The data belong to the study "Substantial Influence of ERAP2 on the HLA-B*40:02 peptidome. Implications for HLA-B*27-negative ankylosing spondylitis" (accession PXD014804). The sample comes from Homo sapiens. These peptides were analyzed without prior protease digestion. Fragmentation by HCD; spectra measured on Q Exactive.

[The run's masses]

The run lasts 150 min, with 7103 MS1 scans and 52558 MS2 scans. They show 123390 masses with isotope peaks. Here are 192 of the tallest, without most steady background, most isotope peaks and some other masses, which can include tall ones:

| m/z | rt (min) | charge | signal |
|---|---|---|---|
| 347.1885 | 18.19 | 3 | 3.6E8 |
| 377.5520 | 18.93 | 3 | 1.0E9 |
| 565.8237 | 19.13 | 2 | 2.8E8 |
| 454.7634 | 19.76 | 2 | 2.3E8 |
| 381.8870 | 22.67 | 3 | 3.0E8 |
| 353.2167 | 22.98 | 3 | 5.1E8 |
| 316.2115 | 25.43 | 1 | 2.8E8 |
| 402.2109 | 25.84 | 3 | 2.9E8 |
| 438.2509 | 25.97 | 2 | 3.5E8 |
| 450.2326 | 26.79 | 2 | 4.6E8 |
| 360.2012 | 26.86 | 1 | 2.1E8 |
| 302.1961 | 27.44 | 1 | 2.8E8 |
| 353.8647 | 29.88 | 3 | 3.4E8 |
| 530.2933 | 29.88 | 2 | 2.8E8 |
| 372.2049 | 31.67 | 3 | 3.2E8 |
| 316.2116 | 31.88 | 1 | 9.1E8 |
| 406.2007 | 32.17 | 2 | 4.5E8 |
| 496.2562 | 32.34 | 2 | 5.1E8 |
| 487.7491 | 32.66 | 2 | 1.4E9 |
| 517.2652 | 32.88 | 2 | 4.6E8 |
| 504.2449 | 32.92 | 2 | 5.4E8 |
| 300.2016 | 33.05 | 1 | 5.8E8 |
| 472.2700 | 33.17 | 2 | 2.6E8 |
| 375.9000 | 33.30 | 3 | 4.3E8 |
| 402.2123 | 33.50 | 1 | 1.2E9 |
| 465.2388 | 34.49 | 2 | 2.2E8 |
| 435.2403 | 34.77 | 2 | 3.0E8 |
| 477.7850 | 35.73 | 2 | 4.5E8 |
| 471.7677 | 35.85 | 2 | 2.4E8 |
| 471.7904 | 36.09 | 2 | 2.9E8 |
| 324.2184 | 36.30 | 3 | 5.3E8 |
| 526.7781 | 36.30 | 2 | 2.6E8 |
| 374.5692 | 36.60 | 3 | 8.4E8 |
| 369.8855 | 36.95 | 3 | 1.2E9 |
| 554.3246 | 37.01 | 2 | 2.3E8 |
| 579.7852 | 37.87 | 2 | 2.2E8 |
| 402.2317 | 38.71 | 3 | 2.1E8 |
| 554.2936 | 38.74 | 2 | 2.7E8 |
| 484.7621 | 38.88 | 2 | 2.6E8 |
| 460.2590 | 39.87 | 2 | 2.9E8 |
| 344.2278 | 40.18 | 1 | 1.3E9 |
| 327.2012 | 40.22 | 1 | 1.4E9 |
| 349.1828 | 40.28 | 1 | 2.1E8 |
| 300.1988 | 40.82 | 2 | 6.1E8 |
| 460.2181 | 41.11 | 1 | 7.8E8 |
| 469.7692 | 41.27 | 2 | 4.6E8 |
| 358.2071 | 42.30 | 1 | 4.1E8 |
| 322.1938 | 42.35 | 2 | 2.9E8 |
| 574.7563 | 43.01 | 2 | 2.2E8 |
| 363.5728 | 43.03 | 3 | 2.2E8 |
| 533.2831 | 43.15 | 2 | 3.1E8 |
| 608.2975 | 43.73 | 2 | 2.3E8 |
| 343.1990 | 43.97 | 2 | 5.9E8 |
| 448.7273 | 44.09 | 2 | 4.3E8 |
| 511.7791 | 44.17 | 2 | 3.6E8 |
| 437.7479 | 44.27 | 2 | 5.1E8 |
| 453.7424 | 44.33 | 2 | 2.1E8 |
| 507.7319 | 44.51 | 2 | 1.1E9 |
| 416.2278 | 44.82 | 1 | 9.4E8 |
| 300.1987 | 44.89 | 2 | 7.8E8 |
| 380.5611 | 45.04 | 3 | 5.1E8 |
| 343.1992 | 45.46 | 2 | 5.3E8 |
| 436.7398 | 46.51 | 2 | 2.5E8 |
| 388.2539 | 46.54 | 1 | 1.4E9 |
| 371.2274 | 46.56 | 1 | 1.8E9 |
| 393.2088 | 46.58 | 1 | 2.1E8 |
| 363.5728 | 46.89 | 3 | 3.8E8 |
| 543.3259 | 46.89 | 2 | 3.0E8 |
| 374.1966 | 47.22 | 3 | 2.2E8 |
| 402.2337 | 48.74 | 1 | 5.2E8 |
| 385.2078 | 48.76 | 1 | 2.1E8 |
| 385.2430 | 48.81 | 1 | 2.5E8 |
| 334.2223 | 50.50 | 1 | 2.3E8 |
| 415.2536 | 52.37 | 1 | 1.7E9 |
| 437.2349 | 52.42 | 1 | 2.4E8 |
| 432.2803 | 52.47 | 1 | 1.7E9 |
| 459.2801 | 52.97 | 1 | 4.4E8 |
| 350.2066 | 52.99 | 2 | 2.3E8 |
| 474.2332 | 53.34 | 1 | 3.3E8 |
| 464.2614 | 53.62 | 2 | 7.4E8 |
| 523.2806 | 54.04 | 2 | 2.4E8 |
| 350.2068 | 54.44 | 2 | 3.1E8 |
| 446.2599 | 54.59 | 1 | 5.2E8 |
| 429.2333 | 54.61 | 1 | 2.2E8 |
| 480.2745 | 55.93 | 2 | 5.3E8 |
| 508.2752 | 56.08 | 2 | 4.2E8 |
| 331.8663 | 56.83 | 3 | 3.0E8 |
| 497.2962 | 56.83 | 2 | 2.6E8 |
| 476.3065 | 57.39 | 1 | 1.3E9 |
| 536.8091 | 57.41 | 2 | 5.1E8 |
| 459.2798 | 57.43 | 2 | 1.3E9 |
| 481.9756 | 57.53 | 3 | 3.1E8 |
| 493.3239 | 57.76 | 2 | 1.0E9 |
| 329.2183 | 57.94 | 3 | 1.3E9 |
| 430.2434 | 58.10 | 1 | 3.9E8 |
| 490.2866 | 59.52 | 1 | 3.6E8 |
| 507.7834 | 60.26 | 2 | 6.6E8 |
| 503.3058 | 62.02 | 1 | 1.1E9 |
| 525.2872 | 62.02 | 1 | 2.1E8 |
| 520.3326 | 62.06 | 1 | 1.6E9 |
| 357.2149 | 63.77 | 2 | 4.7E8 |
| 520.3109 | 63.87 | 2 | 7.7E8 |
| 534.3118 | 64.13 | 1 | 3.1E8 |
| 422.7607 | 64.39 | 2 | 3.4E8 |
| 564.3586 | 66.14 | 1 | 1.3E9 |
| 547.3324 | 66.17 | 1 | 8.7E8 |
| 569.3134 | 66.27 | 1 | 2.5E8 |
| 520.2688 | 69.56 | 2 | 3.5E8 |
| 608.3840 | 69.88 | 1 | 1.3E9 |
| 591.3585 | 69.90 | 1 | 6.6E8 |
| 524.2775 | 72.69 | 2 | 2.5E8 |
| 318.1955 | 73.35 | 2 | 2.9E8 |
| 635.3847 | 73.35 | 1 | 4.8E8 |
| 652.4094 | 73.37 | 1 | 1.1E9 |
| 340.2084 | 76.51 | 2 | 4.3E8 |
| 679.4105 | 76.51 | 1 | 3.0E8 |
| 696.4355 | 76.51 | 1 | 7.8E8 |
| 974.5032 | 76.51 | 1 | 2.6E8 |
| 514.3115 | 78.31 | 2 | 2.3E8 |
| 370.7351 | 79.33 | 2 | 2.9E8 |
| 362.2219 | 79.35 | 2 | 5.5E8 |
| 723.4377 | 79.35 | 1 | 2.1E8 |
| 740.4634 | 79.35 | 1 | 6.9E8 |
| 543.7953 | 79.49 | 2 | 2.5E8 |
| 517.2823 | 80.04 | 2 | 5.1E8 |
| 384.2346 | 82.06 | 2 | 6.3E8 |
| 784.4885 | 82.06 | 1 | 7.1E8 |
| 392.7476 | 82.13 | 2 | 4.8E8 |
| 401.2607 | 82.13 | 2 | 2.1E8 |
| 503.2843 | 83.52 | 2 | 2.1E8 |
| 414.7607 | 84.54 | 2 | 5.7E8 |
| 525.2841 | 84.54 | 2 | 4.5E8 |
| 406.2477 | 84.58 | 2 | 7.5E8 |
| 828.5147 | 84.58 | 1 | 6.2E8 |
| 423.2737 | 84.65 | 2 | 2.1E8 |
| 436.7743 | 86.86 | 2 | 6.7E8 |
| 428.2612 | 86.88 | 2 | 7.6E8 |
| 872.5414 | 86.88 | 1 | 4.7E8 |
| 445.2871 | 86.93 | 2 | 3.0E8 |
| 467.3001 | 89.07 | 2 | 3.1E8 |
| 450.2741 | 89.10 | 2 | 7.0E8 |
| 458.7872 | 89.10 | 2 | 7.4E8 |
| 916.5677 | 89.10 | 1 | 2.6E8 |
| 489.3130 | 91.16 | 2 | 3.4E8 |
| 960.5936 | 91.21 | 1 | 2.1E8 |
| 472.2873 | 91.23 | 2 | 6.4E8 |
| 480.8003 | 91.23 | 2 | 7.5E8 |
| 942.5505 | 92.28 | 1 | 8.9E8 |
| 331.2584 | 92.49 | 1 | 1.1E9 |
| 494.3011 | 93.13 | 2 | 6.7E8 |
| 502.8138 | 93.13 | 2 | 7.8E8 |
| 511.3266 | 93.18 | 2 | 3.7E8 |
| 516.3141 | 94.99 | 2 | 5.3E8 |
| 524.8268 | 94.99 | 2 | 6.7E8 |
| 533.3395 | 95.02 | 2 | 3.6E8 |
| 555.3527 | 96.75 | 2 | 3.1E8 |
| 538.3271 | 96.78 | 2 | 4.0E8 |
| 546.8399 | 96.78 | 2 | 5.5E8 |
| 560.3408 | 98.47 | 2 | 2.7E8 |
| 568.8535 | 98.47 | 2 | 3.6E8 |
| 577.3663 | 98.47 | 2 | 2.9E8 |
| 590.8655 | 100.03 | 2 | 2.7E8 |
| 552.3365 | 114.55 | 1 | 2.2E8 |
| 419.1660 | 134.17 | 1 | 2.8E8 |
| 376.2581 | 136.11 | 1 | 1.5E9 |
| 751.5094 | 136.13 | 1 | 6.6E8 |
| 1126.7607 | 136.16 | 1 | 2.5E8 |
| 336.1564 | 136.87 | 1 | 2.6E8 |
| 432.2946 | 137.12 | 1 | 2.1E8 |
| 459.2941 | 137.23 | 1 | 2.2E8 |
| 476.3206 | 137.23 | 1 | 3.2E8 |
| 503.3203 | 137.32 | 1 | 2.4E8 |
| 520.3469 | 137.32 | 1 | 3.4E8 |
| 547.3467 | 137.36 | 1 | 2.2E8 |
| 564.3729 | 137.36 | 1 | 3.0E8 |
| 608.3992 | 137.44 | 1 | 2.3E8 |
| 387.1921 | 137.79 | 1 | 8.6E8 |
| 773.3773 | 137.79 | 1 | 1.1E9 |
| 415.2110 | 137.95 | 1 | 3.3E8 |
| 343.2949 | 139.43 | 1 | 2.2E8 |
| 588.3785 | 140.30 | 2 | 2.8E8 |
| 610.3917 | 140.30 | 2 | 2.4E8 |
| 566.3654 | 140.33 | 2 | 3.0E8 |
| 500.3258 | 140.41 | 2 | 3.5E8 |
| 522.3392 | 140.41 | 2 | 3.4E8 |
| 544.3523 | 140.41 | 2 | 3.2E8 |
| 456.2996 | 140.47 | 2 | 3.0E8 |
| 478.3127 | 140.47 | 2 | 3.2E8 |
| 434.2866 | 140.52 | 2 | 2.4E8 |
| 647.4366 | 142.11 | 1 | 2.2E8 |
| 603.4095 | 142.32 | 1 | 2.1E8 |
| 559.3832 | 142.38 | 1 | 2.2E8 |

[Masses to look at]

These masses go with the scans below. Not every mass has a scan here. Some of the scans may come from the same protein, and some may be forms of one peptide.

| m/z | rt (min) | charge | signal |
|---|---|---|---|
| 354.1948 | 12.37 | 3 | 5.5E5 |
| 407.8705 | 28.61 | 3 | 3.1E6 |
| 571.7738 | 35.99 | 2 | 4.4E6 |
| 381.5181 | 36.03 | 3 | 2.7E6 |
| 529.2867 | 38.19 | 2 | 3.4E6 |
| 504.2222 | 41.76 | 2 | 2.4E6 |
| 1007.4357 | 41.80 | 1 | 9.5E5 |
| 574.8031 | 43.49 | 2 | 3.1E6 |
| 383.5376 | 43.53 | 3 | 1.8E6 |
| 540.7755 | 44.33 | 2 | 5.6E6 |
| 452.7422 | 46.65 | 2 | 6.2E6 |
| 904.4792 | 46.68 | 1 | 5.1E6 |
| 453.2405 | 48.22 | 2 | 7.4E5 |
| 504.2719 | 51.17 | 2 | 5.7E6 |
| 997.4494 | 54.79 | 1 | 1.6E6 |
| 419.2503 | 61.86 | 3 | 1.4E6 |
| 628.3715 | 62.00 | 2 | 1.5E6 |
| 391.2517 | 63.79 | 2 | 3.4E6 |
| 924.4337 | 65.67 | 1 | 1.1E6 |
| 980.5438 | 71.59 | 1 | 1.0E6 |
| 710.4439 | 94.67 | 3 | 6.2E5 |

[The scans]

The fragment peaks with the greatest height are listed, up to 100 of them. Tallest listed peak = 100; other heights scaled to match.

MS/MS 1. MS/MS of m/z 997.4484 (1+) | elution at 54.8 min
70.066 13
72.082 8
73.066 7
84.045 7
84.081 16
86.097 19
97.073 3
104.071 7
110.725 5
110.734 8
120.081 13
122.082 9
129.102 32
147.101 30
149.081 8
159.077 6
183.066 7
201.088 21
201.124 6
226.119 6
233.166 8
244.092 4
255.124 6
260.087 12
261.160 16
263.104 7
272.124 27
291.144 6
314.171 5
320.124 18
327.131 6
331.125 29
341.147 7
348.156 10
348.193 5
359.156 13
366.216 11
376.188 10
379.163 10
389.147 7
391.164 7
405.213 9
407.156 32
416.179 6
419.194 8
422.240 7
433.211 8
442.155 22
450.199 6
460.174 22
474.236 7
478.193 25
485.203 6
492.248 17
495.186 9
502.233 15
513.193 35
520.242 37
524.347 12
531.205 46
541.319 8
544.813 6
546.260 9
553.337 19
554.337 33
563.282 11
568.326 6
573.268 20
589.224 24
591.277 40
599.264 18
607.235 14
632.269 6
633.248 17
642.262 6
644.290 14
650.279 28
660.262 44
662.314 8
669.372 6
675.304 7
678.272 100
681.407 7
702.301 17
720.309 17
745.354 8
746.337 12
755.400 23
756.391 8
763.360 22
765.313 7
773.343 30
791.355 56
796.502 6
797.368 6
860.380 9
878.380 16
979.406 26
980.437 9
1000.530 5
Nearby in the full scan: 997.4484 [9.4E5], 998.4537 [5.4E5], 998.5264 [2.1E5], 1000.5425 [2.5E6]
Sequences that fit:
1) AEASGDFIST - high, 99%
Source protein: Telomeric repeat-binding factor 2-interacting protein 1 (TERF2IP, Q9NYB0)
Identified fragments: 678.272 = b7 | 791.355 = b8 | 531.205 = b6 | 660.262 = b7-H2O | 513.193 = b6-H2O | 407.156 = internal SGDF | 773.343 = b8-H2O | 331.125 = internal ASGD | 650.279 = a7 | 272.124 = b3 | 763.360 = a8 | 201.088 = b2 | 86.097 = imm(L/I) | 320.124 = internal GDF | 878.380 = b9 | 359.156 = b4 | 120.081 = imm(F) | 260.087 = internal SGD | 376.188 = internal DFI | 860.380 = b9-H2O | 84.045 = imm(E-H2O) | 797.368 = y8 | 416.179 = b5 | 348.193 = internal FIS

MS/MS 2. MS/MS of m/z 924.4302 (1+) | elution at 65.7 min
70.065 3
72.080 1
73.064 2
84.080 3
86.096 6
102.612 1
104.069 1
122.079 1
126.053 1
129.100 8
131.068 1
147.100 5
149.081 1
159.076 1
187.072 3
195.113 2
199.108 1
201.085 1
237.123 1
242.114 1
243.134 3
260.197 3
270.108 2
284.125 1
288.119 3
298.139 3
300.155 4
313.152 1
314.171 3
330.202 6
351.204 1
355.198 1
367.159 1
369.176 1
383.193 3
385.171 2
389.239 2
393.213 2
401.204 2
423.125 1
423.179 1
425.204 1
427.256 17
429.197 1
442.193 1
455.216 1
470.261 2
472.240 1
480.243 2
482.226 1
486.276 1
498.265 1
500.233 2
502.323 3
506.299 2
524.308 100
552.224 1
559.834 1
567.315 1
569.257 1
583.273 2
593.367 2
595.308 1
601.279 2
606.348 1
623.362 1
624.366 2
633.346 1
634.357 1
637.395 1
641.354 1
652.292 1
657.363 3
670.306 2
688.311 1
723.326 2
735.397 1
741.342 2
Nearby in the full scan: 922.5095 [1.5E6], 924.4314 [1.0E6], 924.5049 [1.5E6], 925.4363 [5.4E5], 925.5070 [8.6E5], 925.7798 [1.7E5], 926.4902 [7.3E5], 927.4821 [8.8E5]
Sequences that fit:
1) GELEATSAF - fairly high, 90%
Source protein: Telomeric repeat-binding factor 2-interacting protein 1 (TERF2IP, Q9NYB0)
Identified fragments: 86.096 = imm(L/I) | 300.155 = b3 | 187.072 = b2 | 741.342 = b8-H2O | 500.233 = b5 | 670.306 = b7-H2O | 583.273 = b6-H2O | 601.279 = b6 | 429.197 = b4 | 425.204 = y4 | 159.076 = a2 | 472.240 = a5 | 482.226 = b5-H2O | 237.123 = y2 | 688.311 = b7
Probably co-isolated: AESLPPPTL/1 at m/z 924.50, with 201.085 = b2 | 288.119 = b3 | 330.202 = y3 | 401.204 = b4 | 427.256 = y4 | 524.308 = y5 | 595.308 = b6 | 637.395 = y6

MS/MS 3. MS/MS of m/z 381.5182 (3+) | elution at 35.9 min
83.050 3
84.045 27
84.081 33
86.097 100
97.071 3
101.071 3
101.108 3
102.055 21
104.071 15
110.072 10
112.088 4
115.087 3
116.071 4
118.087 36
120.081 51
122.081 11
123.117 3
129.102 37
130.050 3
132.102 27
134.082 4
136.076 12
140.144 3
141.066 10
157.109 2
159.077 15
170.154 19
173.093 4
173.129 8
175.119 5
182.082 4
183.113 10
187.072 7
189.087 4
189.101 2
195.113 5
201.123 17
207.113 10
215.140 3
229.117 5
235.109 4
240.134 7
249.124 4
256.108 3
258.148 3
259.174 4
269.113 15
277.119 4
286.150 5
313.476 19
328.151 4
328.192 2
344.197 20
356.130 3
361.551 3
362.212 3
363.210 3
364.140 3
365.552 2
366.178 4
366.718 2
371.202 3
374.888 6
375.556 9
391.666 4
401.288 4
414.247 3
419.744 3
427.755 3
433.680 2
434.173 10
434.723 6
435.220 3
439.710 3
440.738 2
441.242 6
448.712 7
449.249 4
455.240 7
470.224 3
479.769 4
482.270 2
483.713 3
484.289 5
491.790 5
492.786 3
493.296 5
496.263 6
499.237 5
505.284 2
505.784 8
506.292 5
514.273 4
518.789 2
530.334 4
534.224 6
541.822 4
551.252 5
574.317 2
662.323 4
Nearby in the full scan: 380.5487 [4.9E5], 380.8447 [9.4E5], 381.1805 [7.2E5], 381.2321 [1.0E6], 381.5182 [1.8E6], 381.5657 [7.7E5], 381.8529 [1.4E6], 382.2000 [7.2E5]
Sequences that fit:
1) KEM(+15.99)EKSFEV - high, 98%
Source protein: Protein CDV3 homolog (CDV3, Q9UKY7)
Identified fragments: 120.081 = imm(F) | 118.087 = y1 | 84.081 = imm(K-NH3) | 84.045 = imm(E-H2O) | 102.055 = imm(E) | 448.712 = b7(2+) | 240.134 = b2-H2O | 534.224 = b4 | 229.117 = y2-H2O | 662.323 = b5 | 366.178 = b6-H2O(2+) | 439.710 = b7-H2O(2+) | 258.148 = b2 | 470.224 = b4-CH4SO | 101.108 = a1

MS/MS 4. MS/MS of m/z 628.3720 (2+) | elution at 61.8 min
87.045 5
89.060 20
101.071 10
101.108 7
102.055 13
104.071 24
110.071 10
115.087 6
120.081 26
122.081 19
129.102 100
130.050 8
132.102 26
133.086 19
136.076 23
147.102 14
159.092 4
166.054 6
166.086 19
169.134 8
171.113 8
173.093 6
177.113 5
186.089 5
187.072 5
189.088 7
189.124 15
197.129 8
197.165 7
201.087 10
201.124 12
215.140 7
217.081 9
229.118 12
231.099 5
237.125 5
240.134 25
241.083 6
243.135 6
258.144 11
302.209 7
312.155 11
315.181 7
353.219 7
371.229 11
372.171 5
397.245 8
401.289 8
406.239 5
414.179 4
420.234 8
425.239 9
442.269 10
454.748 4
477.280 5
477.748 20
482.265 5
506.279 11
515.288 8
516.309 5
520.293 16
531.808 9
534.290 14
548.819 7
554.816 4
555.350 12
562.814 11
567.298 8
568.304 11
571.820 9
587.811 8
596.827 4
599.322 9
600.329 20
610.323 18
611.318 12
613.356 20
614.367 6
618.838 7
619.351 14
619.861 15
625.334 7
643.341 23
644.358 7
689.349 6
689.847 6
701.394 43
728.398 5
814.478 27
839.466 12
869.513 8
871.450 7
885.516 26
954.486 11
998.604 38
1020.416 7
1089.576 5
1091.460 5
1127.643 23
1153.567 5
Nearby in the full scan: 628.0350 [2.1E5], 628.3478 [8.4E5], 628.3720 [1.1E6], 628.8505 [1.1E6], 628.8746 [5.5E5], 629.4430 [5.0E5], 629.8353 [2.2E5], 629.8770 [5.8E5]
Sequences that fit:
1) KELALGQDRIL - high, 99%
Source protein: D-dopachrome decarboxylase (DDT, P30046)
Identified fragments: 701.394 = y6 | 998.604 = y9 | 814.478 = y7 | 132.102 = y1 | 885.516 = y8 | 240.134 = b2-H2O | 1127.643 = y10 | 619.861 = precursor-NH3(2+) | 102.055 = imm(E) | 555.350 = b5 | 371.229 = b3 | 258.144 = b2 | 506.279 = b9(2+) | 442.269 = b4 | 101.071 = imm(Q) | 425.239 = b4-NH3 | 401.289 = y3 | 101.108 = a1 | 353.219 = b3-H2O | 516.309 = y4

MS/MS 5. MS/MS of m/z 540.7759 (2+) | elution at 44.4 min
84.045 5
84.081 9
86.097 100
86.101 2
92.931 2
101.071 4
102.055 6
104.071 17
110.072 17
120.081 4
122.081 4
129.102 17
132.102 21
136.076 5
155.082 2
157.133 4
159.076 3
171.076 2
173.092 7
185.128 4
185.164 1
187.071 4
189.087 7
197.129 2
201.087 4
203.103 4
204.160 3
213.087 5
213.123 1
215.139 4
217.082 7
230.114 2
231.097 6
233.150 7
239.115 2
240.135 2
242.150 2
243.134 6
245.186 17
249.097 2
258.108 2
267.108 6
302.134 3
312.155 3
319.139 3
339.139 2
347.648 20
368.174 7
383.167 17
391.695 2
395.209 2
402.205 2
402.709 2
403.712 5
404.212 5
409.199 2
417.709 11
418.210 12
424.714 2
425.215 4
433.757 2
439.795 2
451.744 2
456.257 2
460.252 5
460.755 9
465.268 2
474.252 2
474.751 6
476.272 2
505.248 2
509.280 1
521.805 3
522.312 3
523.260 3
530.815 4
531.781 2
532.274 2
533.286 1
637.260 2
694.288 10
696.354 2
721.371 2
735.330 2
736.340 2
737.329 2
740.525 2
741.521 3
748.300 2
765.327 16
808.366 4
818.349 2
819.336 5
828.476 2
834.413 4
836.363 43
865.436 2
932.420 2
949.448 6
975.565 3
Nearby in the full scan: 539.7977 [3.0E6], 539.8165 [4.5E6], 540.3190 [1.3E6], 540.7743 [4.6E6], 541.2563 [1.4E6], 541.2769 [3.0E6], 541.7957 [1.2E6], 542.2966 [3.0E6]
Sequences that fit:
1) HEQNQGAALL - high, 99%
Source protein: HLA class II histocompatibility antigen, DM alpha chain (HLA-DMA, P28067)
Identified fragments: 86.097 = imm(L/I) | 836.363 = b8 | 132.102 = y1 | 347.648 = b6(2+) | 245.186 = y2 | 383.167 = b7(2+) | 110.072 = imm(H) | 765.327 = b7 | 694.288 = b6 | 949.448 = b9 | 102.055 = imm(E) | 267.108 = b2 | 84.045 = imm(E-H2O) | 819.336 = b8-NH3 | 185.128 = internal AL | 808.366 = a8 | 157.133 = internal AL-CO | 101.071 = imm(Q) | 319.139 = b5(2+) | 258.108 = internal EQ | 748.300 = b7-NH3 | 818.349 = b8-H2O | 239.115 = a2 | 737.329 = a7 | 339.139 = b6-NH3(2+) | 230.114 = internal EQ-CO | 249.097 = b2-H2O | 932.420 = b9-NH3

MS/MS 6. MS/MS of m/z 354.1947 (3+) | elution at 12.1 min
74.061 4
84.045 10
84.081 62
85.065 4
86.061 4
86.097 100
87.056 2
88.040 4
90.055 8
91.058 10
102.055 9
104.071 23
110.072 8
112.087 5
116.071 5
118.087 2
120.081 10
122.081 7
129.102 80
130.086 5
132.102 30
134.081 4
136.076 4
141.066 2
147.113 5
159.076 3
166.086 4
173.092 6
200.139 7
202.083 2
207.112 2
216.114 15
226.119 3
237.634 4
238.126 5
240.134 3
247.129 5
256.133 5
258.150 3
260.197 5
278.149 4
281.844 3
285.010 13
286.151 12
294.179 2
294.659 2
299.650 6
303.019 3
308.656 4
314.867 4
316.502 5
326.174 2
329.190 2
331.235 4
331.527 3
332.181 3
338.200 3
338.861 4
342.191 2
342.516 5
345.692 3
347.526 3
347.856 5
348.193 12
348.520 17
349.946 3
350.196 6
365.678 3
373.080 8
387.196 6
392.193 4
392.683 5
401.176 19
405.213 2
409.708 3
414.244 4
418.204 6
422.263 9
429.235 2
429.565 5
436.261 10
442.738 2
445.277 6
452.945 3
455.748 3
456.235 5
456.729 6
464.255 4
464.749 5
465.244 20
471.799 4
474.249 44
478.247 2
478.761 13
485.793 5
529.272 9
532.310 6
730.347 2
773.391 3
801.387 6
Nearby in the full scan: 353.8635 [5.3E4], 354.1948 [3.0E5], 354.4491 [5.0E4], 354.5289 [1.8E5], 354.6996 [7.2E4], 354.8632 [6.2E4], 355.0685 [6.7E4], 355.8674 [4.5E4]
Sequences that fit:
1) REDKSNAKL - fairly high, 90%
Source protein: E3 ubiquitin-protein ligase UHRF1 (UHRF1, Q96T88)
Identified fragments: 86.097 = imm(L/I) | 84.081 = imm(K-NH3) | 132.102 = y1 | 465.244 = b8(2+) | 401.176 = b3 | 348.520 = precursor-NH3(3+) | 348.193 = precursor-H2O(3+) | 286.151 = b2 | 84.045 = imm(E-H2O) | 102.055 = imm(E) | 529.272 = b4 | 801.387 = b7 | 532.310 = y5 | 456.729 = b8-NH3(2+) | 299.650 = b5-H2O(2+) | 445.277 = y4 | 260.197 = y2 | 456.235 = b8-H2O(2+) | 392.683 = b7-NH3(2+) | 112.087 = imm(R-NH3) | 256.133 = b4-H2O(2+) | 308.656 = b5(2+) | 331.235 = y3 | 392.193 = b7-H2O(2+) | 88.040 = imm(D) | 773.391 = a7 | 365.678 = b6(2+) | 87.056 = imm(N) | 730.347 = b6

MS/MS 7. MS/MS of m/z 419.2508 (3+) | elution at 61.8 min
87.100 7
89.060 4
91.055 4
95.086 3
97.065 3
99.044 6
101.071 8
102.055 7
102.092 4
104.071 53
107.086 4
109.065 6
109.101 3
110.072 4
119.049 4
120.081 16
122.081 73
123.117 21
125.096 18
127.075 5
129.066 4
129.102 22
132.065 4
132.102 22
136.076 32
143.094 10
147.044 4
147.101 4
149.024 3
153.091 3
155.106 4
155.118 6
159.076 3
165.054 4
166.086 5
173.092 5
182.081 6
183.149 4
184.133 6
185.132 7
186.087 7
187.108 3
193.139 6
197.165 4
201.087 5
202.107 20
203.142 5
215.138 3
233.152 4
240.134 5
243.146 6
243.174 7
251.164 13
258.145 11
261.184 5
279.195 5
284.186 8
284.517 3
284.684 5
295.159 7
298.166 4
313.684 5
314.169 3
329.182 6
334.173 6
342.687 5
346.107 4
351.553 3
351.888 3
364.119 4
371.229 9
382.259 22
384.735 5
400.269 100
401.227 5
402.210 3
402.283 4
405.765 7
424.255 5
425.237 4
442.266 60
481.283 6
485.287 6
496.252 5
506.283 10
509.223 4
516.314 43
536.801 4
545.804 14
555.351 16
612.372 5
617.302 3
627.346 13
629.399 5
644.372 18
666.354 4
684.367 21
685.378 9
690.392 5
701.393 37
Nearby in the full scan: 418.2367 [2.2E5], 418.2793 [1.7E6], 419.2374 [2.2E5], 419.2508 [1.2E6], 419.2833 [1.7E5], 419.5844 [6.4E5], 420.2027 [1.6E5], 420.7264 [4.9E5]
The same neutral mass as scan 4, in a different charge state and at about the same time. Shared peaks include scan 4's b2, b3, b4, b5, b9(2+), y1, y4 and y6.
Sequences that fit:
1) KELALGQDRIL - high, 99%
Source protein: D-dopachrome decarboxylase (DDT, P30046)
Identified fragments: 442.266 = b4 | 516.314 = y4 | 701.393 = y6 | 132.102 = y1 | 684.367 = y6-NH3 | 644.372 = y5 | 555.351 = b5 | 627.346 = y5-NH3 | 258.145 = b2 | 506.283 = b9(2+) | 371.229 = b3 | 101.071 = imm(Q) | 102.055 = imm(E) | 240.134 = b2-H2O | 612.372 = b6 | 313.684 = y5-H2O(2+) | 424.255 = b4-H2O | 342.687 = y6-NH3(2+) | 425.237 = b4-NH3 | 314.169 = internal ELA

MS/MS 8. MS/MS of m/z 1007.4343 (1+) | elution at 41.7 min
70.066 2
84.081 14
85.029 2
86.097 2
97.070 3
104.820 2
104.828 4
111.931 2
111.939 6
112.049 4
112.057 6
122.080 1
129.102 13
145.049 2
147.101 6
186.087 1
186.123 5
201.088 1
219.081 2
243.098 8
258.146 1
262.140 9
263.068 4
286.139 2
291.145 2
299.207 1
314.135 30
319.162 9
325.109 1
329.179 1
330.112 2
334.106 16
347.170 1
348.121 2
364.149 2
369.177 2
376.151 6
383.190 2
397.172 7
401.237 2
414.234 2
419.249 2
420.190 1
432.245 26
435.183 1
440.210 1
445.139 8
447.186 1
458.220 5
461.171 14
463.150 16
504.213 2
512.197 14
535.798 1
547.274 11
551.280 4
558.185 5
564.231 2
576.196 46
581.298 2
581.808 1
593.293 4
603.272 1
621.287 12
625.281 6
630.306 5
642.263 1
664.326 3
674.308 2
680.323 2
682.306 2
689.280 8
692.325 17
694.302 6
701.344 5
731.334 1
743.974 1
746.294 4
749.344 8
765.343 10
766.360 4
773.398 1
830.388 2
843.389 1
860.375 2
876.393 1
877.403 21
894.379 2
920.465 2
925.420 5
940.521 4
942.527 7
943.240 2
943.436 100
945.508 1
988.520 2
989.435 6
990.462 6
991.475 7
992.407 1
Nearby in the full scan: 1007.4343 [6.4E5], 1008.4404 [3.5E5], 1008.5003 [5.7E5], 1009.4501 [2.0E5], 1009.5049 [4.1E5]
Sequences that fit:
1) (+42.01)-AEAM(+15.99)DLGKD - high, 99%
Source protein: Telomeric repeat-binding factor 2-interacting protein 1 (TERF2IP, Q9NYB0)
Identified fragments: 943.436 = precursor-CH4SO | 576.196 = b5 | 314.135 = b3 | 432.245 = y4 | 463.150 = internal EAM(+15.99)D | 334.106 = internal AM(+15.99)D | 84.081 = imm(K-NH3) | 512.197 = b5-CH4SO | 461.171 = b4 | 547.274 = y5 | 765.343 = y7 | 319.162 = y3 | 262.140 = y2 | 689.280 = b6 | 243.098 = b2 | 397.172 = b4-CH4SO | 625.281 = b6-CH4SO | 989.435 = precursor-H2O | 376.151 = internal M(+15.99)DL | 694.302 = y6 | 558.185 = b5-H2O | 701.344 = y7-CH4SO | 630.306 = y6-CH4SO | 746.294 = b7 | 682.306 = b7-CH4SO | 894.379 = y8 | 348.121 = internal EAM(+15.99) | 830.388 = y8-CH4SO | 286.139 = a3 | 414.234 = y4-H2O | 86.097 = imm(L/I) | 330.112 = internal EAM(+15.99)-H2O | 299.207 = internal LGK

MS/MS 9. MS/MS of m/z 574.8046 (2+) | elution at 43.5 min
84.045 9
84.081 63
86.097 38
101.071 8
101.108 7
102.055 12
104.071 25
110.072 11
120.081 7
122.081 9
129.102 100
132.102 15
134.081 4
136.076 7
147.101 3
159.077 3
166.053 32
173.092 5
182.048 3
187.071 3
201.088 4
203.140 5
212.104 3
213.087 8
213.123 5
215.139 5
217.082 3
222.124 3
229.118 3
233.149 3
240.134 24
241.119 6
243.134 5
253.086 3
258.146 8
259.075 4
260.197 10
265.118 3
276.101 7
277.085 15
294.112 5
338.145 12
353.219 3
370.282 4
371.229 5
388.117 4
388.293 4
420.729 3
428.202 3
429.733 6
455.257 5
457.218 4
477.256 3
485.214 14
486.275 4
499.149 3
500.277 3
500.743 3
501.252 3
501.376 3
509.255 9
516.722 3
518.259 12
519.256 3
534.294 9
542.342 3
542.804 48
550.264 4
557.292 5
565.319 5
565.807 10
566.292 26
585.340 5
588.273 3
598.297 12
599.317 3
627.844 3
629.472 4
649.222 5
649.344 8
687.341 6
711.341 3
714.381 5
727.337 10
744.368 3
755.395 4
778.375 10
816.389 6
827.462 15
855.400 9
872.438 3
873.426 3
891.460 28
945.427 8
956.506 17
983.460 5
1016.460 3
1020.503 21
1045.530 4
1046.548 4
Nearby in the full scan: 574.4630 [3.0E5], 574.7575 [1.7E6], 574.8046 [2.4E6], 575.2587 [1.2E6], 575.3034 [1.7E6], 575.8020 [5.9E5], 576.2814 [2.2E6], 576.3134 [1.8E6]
Sequences that fit:
1) KELEVRM(+15.99)DL - high, 99%
Source protein: Tetratricopeptide repeat protein 17 (TTC17, Q96AE7)
Identified fragments: 84.081 = imm(K-NH3) | 542.804 = precursor-CH4SO(2+) | 86.097 = imm(L/I) | 891.460 = y7 | 566.292 = precursor-NH3(2+) | 240.134 = b2-H2O | 1020.503 = y8 | 956.506 = y8-CH4SO | 827.462 = y7-CH4SO | 132.102 = y1 | 102.055 = imm(E) | 778.375 = y6 | 84.045 = imm(E-H2O) | 509.255 = b8(2+) | 258.146 = b2 | 101.108 = a1 | 241.119 = b2-NH3 | 714.381 = y6-CH4SO | 585.340 = y5-CH4SO | 371.229 = b3 | 550.264 = y4 | 500.743 = b8-NH3(2+) | 500.277 = b4 | 229.118 = y2-H2O | 353.219 = b3-H2O
Probably co-isolated: AEHFLEQQM(+15.99)/2 at m/z 574.76, with 166.053 = y1 | 201.088 = b2 | 294.112 = y2 | 338.145 = b3 | 485.214 = b4 | 598.297 = b5 | 727.337 = b6 | 855.400 = b7 | 983.460 = b8

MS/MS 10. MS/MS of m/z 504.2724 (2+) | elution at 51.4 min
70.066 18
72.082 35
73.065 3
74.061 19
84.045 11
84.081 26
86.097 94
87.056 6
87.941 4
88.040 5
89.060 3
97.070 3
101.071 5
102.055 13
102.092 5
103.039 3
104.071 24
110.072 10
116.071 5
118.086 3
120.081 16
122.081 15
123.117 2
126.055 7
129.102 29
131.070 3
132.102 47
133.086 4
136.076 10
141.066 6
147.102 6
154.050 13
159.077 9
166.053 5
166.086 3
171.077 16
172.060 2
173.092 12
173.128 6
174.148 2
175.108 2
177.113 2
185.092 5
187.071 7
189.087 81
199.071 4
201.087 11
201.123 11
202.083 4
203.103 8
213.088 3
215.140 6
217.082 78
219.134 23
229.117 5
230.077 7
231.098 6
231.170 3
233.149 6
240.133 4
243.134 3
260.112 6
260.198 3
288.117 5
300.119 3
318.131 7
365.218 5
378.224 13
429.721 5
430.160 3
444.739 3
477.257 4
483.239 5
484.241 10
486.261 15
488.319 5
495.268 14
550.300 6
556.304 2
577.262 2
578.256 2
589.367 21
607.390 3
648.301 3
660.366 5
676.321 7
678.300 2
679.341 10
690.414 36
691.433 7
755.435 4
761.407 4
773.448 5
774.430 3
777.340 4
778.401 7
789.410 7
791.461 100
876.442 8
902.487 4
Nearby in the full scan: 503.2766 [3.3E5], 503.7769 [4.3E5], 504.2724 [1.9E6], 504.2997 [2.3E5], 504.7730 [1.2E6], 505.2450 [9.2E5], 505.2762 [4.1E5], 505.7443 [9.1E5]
Sequences that fit:
1) SETTTRISL - high, 99%
Source protein: FIGNL1-interacting regulator of recombination and mitosis (FIRRM, Q9NSG2)
Identified fragments: 791.461 = y7 | 86.097 = imm(L/I) | 189.087 = a2 | 217.082 = b2 | 132.102 = y1 | 690.414 = y6 | 219.134 = y2 | 589.367 = y5 | 74.061 = imm(T) | 495.268 = precursor-H2O(2+) | 102.055 = imm(E) | 84.045 = imm(E-H2O) | 201.123 = y2-H2O | 876.442 = b8 | 203.103 = internal TT | 676.321 = b6 | 318.131 = b3 | 789.410 = b7 | 231.098 = internal ET | 429.721 = b8-H2O(2+) | 773.448 = y7-H2O | 488.319 = y4 | 185.092 = internal TT-H2O | 902.487 = y8-H2O | 199.071 = b2-H2O | 300.119 = b3-H2O | 774.430 = y7-NH3 | 213.088 = internal ET-H2O | 175.108 = internal TT-CO

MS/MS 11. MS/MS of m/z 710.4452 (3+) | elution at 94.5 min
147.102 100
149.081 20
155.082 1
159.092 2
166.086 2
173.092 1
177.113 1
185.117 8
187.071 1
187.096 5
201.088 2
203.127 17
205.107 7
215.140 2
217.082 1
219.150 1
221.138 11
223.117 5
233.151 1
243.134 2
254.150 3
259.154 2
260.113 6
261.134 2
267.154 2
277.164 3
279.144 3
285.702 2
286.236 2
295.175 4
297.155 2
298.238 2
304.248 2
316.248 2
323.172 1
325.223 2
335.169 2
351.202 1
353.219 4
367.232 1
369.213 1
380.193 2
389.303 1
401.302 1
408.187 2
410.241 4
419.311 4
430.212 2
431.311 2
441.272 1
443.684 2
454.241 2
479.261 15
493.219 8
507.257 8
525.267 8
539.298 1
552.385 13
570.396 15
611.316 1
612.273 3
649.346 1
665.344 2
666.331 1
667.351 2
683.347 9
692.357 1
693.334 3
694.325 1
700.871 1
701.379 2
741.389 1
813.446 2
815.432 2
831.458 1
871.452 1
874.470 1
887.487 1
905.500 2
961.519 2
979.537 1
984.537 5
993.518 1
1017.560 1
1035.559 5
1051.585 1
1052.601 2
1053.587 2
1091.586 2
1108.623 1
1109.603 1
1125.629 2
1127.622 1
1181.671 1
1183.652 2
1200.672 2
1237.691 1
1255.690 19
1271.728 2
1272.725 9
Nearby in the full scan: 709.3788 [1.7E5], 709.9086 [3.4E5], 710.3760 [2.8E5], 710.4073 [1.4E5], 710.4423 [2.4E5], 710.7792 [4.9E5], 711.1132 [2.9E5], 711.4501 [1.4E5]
Sequences that fit: no peptide assigned

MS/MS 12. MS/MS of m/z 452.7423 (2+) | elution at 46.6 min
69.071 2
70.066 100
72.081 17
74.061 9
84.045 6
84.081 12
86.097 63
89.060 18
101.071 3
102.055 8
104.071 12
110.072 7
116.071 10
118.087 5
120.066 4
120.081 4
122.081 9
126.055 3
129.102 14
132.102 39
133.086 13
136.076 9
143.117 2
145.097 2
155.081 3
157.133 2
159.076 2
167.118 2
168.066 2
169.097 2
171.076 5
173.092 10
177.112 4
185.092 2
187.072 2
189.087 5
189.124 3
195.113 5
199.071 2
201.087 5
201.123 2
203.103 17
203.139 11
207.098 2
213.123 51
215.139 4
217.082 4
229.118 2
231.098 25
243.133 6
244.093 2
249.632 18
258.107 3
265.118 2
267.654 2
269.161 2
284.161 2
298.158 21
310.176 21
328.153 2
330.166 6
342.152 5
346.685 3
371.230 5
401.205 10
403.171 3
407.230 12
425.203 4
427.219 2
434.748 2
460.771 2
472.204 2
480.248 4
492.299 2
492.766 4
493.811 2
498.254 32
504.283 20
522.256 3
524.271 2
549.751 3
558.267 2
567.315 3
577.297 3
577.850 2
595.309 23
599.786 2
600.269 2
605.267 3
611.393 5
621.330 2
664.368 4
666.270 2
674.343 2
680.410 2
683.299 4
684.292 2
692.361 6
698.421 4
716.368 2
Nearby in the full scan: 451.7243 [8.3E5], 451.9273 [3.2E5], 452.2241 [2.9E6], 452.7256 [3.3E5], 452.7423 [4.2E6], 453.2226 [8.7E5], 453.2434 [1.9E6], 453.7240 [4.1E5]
Sequences that fit:
1) TEVAPPPPP - high, 99%
Source protein: Chromodomain-helicase-DNA-binding protein 4 (CHD4, Q14839)
Identified fragments: 70.066 = imm(P) | 213.123 = y2 | 498.254 = b5 | 231.098 = b2 | 595.309 = b6 | 310.176 = y3 | 504.283 = y5 | 203.103 = a2 | 72.081 = imm(V) | 407.230 = y4 | 401.205 = b4 | 116.071 = y1 | 74.061 = a1 | 102.055 = imm(E) | 330.166 = b3 | 84.045 = imm(E-H2O) | 692.361 = b7 | 195.113 = y2-H2O | 480.248 = b5-H2O | 664.368 = a7 | 577.297 = b6-H2O | 567.315 = a6 | 229.118 = internal EV | 201.123 = internal EV-CO | 169.097 = internal AP | 674.343 = b7-H2O

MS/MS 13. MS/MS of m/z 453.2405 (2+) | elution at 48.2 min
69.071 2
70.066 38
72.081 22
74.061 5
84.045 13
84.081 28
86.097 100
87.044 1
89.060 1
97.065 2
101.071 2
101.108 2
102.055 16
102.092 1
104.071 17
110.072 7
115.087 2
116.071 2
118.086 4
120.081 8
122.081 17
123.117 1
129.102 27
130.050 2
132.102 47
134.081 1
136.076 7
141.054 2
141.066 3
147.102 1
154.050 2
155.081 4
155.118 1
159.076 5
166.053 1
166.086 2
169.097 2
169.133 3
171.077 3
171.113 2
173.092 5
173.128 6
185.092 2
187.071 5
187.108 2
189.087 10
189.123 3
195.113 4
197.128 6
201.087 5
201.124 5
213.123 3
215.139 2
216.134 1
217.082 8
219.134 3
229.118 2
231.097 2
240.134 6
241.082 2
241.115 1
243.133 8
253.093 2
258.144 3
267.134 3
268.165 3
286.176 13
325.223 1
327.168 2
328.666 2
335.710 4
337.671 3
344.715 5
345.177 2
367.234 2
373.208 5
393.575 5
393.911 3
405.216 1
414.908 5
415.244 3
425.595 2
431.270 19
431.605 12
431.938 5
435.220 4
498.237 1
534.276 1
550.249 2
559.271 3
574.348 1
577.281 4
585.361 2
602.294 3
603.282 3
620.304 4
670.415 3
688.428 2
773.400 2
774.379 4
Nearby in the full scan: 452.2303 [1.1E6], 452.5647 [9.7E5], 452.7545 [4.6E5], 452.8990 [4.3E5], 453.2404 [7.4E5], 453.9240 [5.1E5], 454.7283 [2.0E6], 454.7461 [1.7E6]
Sequences that fit:
1) KEFQSPGL - high, 99%
Source protein: Small integral membrane protein 8 (SMIM8, Q96KF7)
Identified fragments: 86.097 = imm(L/I) | 132.102 = y1 | 70.066 = imm(P) | 84.081 = imm(K-NH3) | 102.055 = imm(E) | 84.045 = imm(E-H2O) | 286.176 = y3 | 120.081 = imm(F) | 240.134 = b2-H2O | 373.208 = y4 | 774.379 = b7 | 620.304 = b5 | 189.123 = y2 | 268.165 = y3-H2O | 602.294 = b5-H2O | 258.144 = b2 | 603.282 = b5-NH3 | 101.071 = imm(Q) | 171.113 = y2-H2O | 101.108 = a1 | 405.216 = b3 | 241.115 = b2-NH3

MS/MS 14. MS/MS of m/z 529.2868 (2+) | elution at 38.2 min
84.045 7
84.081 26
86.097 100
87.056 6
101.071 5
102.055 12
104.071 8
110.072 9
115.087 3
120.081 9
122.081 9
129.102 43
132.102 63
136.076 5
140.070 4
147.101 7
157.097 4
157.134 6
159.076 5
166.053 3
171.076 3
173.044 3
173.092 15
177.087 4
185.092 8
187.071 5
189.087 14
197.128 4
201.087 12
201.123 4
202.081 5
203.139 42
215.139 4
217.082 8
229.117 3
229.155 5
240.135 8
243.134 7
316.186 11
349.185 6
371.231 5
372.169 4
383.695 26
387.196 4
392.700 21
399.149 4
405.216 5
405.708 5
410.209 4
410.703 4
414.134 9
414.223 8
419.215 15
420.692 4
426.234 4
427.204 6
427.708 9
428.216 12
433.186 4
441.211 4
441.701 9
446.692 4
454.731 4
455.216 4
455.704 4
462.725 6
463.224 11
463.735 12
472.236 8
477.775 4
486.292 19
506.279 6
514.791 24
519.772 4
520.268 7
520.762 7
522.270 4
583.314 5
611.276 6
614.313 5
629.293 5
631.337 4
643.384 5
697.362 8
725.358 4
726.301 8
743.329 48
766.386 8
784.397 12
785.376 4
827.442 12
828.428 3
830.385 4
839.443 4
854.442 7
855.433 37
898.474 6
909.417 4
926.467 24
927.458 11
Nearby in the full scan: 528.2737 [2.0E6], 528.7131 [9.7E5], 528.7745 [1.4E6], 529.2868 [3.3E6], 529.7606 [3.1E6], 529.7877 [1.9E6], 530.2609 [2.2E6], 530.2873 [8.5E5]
Sequences that fit:
1) TERPVNSAAL - high, 99%
Source protein: Eukaryotic translation initiation factor 3 subunit I (EIF3I, Q13347)
Identified fragments: 86.097 = imm(L/I) | 132.102 = y1 | 203.139 = y2 | 855.433 = b8 | 383.695 = b7-H2O(2+) | 926.467 = b9 | 392.700 = b7(2+) | 419.215 = b8-H2O(2+) | 784.397 = b7 | 102.055 = imm(E) | 428.216 = b8(2+) | 463.735 = b9(2+) | 766.386 = b7-H2O | 697.362 = b6 | 84.045 = imm(E-H2O) | 520.762 = precursor-NH3(2+) | 898.474 = a9 | 87.056 = imm(N) | 349.185 = b6(2+) | 583.314 = b5 | 455.216 = b9-NH3(2+) | 387.196 = b3 | 454.731 = b9-H2O(2+)

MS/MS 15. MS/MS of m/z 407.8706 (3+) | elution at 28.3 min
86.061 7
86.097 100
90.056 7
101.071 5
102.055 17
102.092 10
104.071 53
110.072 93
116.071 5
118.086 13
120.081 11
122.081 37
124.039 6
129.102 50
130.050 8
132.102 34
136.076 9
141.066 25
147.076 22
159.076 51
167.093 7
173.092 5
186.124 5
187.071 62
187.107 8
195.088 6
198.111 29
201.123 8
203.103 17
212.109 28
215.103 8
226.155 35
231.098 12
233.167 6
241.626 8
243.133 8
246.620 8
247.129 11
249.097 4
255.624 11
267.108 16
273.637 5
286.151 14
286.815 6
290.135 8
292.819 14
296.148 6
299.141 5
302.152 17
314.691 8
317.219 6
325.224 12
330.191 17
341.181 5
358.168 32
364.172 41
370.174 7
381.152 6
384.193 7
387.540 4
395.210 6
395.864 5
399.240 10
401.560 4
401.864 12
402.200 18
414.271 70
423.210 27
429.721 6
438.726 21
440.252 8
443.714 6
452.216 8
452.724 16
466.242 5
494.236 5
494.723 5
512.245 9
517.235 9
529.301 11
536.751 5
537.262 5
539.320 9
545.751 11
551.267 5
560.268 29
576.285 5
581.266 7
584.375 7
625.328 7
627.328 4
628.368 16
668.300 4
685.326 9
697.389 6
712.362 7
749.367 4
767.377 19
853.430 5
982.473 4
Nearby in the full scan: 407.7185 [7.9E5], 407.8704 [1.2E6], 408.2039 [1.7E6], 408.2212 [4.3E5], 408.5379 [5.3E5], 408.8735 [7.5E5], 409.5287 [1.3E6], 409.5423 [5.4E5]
Sequences that fit:
1) REHSSLGHADL - high, 99%
Source protein: AH receptor-interacting protein (AIP, O00170)
Identified fragments: 86.097 = imm(L/I) | 110.072 = imm(H) | 132.102 = y1 | 212.109 = b3(2+) | 423.210 = b3 | 767.377 = b7 | 402.200 = precursor-H2O(3+) isotope | 203.103 = b3-H2O(2+) | 102.055 = imm(E) | 452.724 = b8(2+) | 286.151 = b2 | 401.864 = precursor-H2O(3+) | 247.129 = y2 | 545.751 = b10(2+) | 255.624 = b4(2+) | 512.245 = y5 | 290.135 = b5-H2O(2+) | 246.620 = b4-H2O(2+) | 625.328 = y6 | 712.362 = y7 | 384.193 = b7(2+) | 381.152 = internal GHAD | 443.714 = b8-H2O(2+) | 536.751 = b10-H2O(2+) | 494.236 = y5-H2O | 299.141 = b5(2+) | 749.367 = b7-H2O

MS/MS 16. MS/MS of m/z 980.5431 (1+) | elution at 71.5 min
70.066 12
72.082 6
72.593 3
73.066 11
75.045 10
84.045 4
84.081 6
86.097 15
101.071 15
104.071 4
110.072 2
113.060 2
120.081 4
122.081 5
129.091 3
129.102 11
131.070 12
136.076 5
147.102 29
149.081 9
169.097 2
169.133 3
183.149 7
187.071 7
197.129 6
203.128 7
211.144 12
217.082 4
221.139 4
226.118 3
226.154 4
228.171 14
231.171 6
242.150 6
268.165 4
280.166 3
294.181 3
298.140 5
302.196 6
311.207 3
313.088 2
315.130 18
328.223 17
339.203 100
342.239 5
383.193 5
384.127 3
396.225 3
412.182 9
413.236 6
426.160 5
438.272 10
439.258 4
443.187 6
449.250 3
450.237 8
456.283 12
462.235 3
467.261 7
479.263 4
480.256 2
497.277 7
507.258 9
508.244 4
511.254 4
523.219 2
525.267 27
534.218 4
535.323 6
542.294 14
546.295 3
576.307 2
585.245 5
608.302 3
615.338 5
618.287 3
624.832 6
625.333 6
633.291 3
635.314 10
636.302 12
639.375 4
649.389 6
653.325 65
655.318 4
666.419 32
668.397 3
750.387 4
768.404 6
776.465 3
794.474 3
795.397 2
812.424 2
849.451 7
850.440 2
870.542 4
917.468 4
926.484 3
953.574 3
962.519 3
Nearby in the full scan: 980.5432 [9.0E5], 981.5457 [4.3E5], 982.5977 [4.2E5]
Sequences that fit:
1) GEQPLQPVL - high, 99%
Source protein: H/ACA ribonucleoprotein complex non-core subunit NAF1 (NAF1, Q96HR8)
Identified fragments: 339.203 = internal QPL | 653.325 = b6 | 666.419 = y6 | 525.267 = b5 | 315.130 = b3 | 328.223 = y3 | 86.097 = imm(L/I) | 101.071 = imm(Q) | 70.066 = imm(P) | 456.283 = y4 | 636.302 = b6-NH3 | 635.314 = b6-H2O | 438.272 = y4-H2O | 412.182 = b4 | 507.258 = b5-H2O | 849.451 = b8 | 467.261 = internal QPLQ | 187.071 = b2 | 72.082 = imm(V) | 649.389 = y6-NH3 | 231.171 = y2 | 535.323 = internal PLQPV | 625.333 = a6 | 84.045 = imm(E-H2O) | 508.244 = b5-NH3 | 439.258 = y4-NH3 | 794.474 = y7

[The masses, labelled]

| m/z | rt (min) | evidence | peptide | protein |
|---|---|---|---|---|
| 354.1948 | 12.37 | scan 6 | REDKSNAKL | UHRF1 |
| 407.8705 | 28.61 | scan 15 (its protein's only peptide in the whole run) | REHSSLGHADL | AIP (rests on one peptide) |
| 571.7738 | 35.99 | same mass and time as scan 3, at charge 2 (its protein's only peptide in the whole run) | KEM(+15.99)EKSFEV | CDV3 (rests on one peptide) |
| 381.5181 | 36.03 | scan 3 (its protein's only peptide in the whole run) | KEM(+15.99)EKSFEV | CDV3 (rests on one peptide) |
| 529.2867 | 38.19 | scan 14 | TERPVNSAAL | EIF3I |
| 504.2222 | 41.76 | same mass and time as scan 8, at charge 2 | (+42.01)-AEAM(+15.99)DLGKD | TERF2IP |
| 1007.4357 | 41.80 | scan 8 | (+42.01)-AEAM(+15.99)DLGKD | TERF2IP |
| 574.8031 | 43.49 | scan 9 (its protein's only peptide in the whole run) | KELEVRM(+15.99)DL | TTC17 (rests on one peptide) |
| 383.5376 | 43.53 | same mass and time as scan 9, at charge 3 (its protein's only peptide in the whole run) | KELEVRM(+15.99)DL | TTC17 (rests on one peptide) |
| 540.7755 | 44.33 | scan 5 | HEQNQGAALL | HLA-DMA |
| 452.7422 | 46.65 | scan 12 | TEVAPPPPP | CHD4 |
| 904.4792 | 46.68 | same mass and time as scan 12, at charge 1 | TEVAPPPPP | CHD4 |
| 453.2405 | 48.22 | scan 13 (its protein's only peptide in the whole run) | KEFQSPGL | SMIM8 (rests on one peptide) |
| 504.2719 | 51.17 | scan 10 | SETTTRISL | FIRRM |
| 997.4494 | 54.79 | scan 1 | AEASGDFIST | TERF2IP |
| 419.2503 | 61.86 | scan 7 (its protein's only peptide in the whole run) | KELALGQDRIL | DDT (rests on one peptide) |
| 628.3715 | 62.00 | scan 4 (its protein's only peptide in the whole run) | KELALGQDRIL | DDT (rests on one peptide) |
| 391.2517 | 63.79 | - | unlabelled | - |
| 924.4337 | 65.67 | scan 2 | GELEATSAF | TERF2IP |
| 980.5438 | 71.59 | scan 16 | GEQPLQPVL | NAF1 |
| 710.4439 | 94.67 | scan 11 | unlabelled | - |

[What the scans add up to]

- Scans 1, 2 and 8: 3 peptides of Telomeric repeat-binding factor 2-interacting protein 1 (TERF2IP, Q9NYB0). These scans cover residues 2-10, 72-81 and 341-349 of its 399 residues.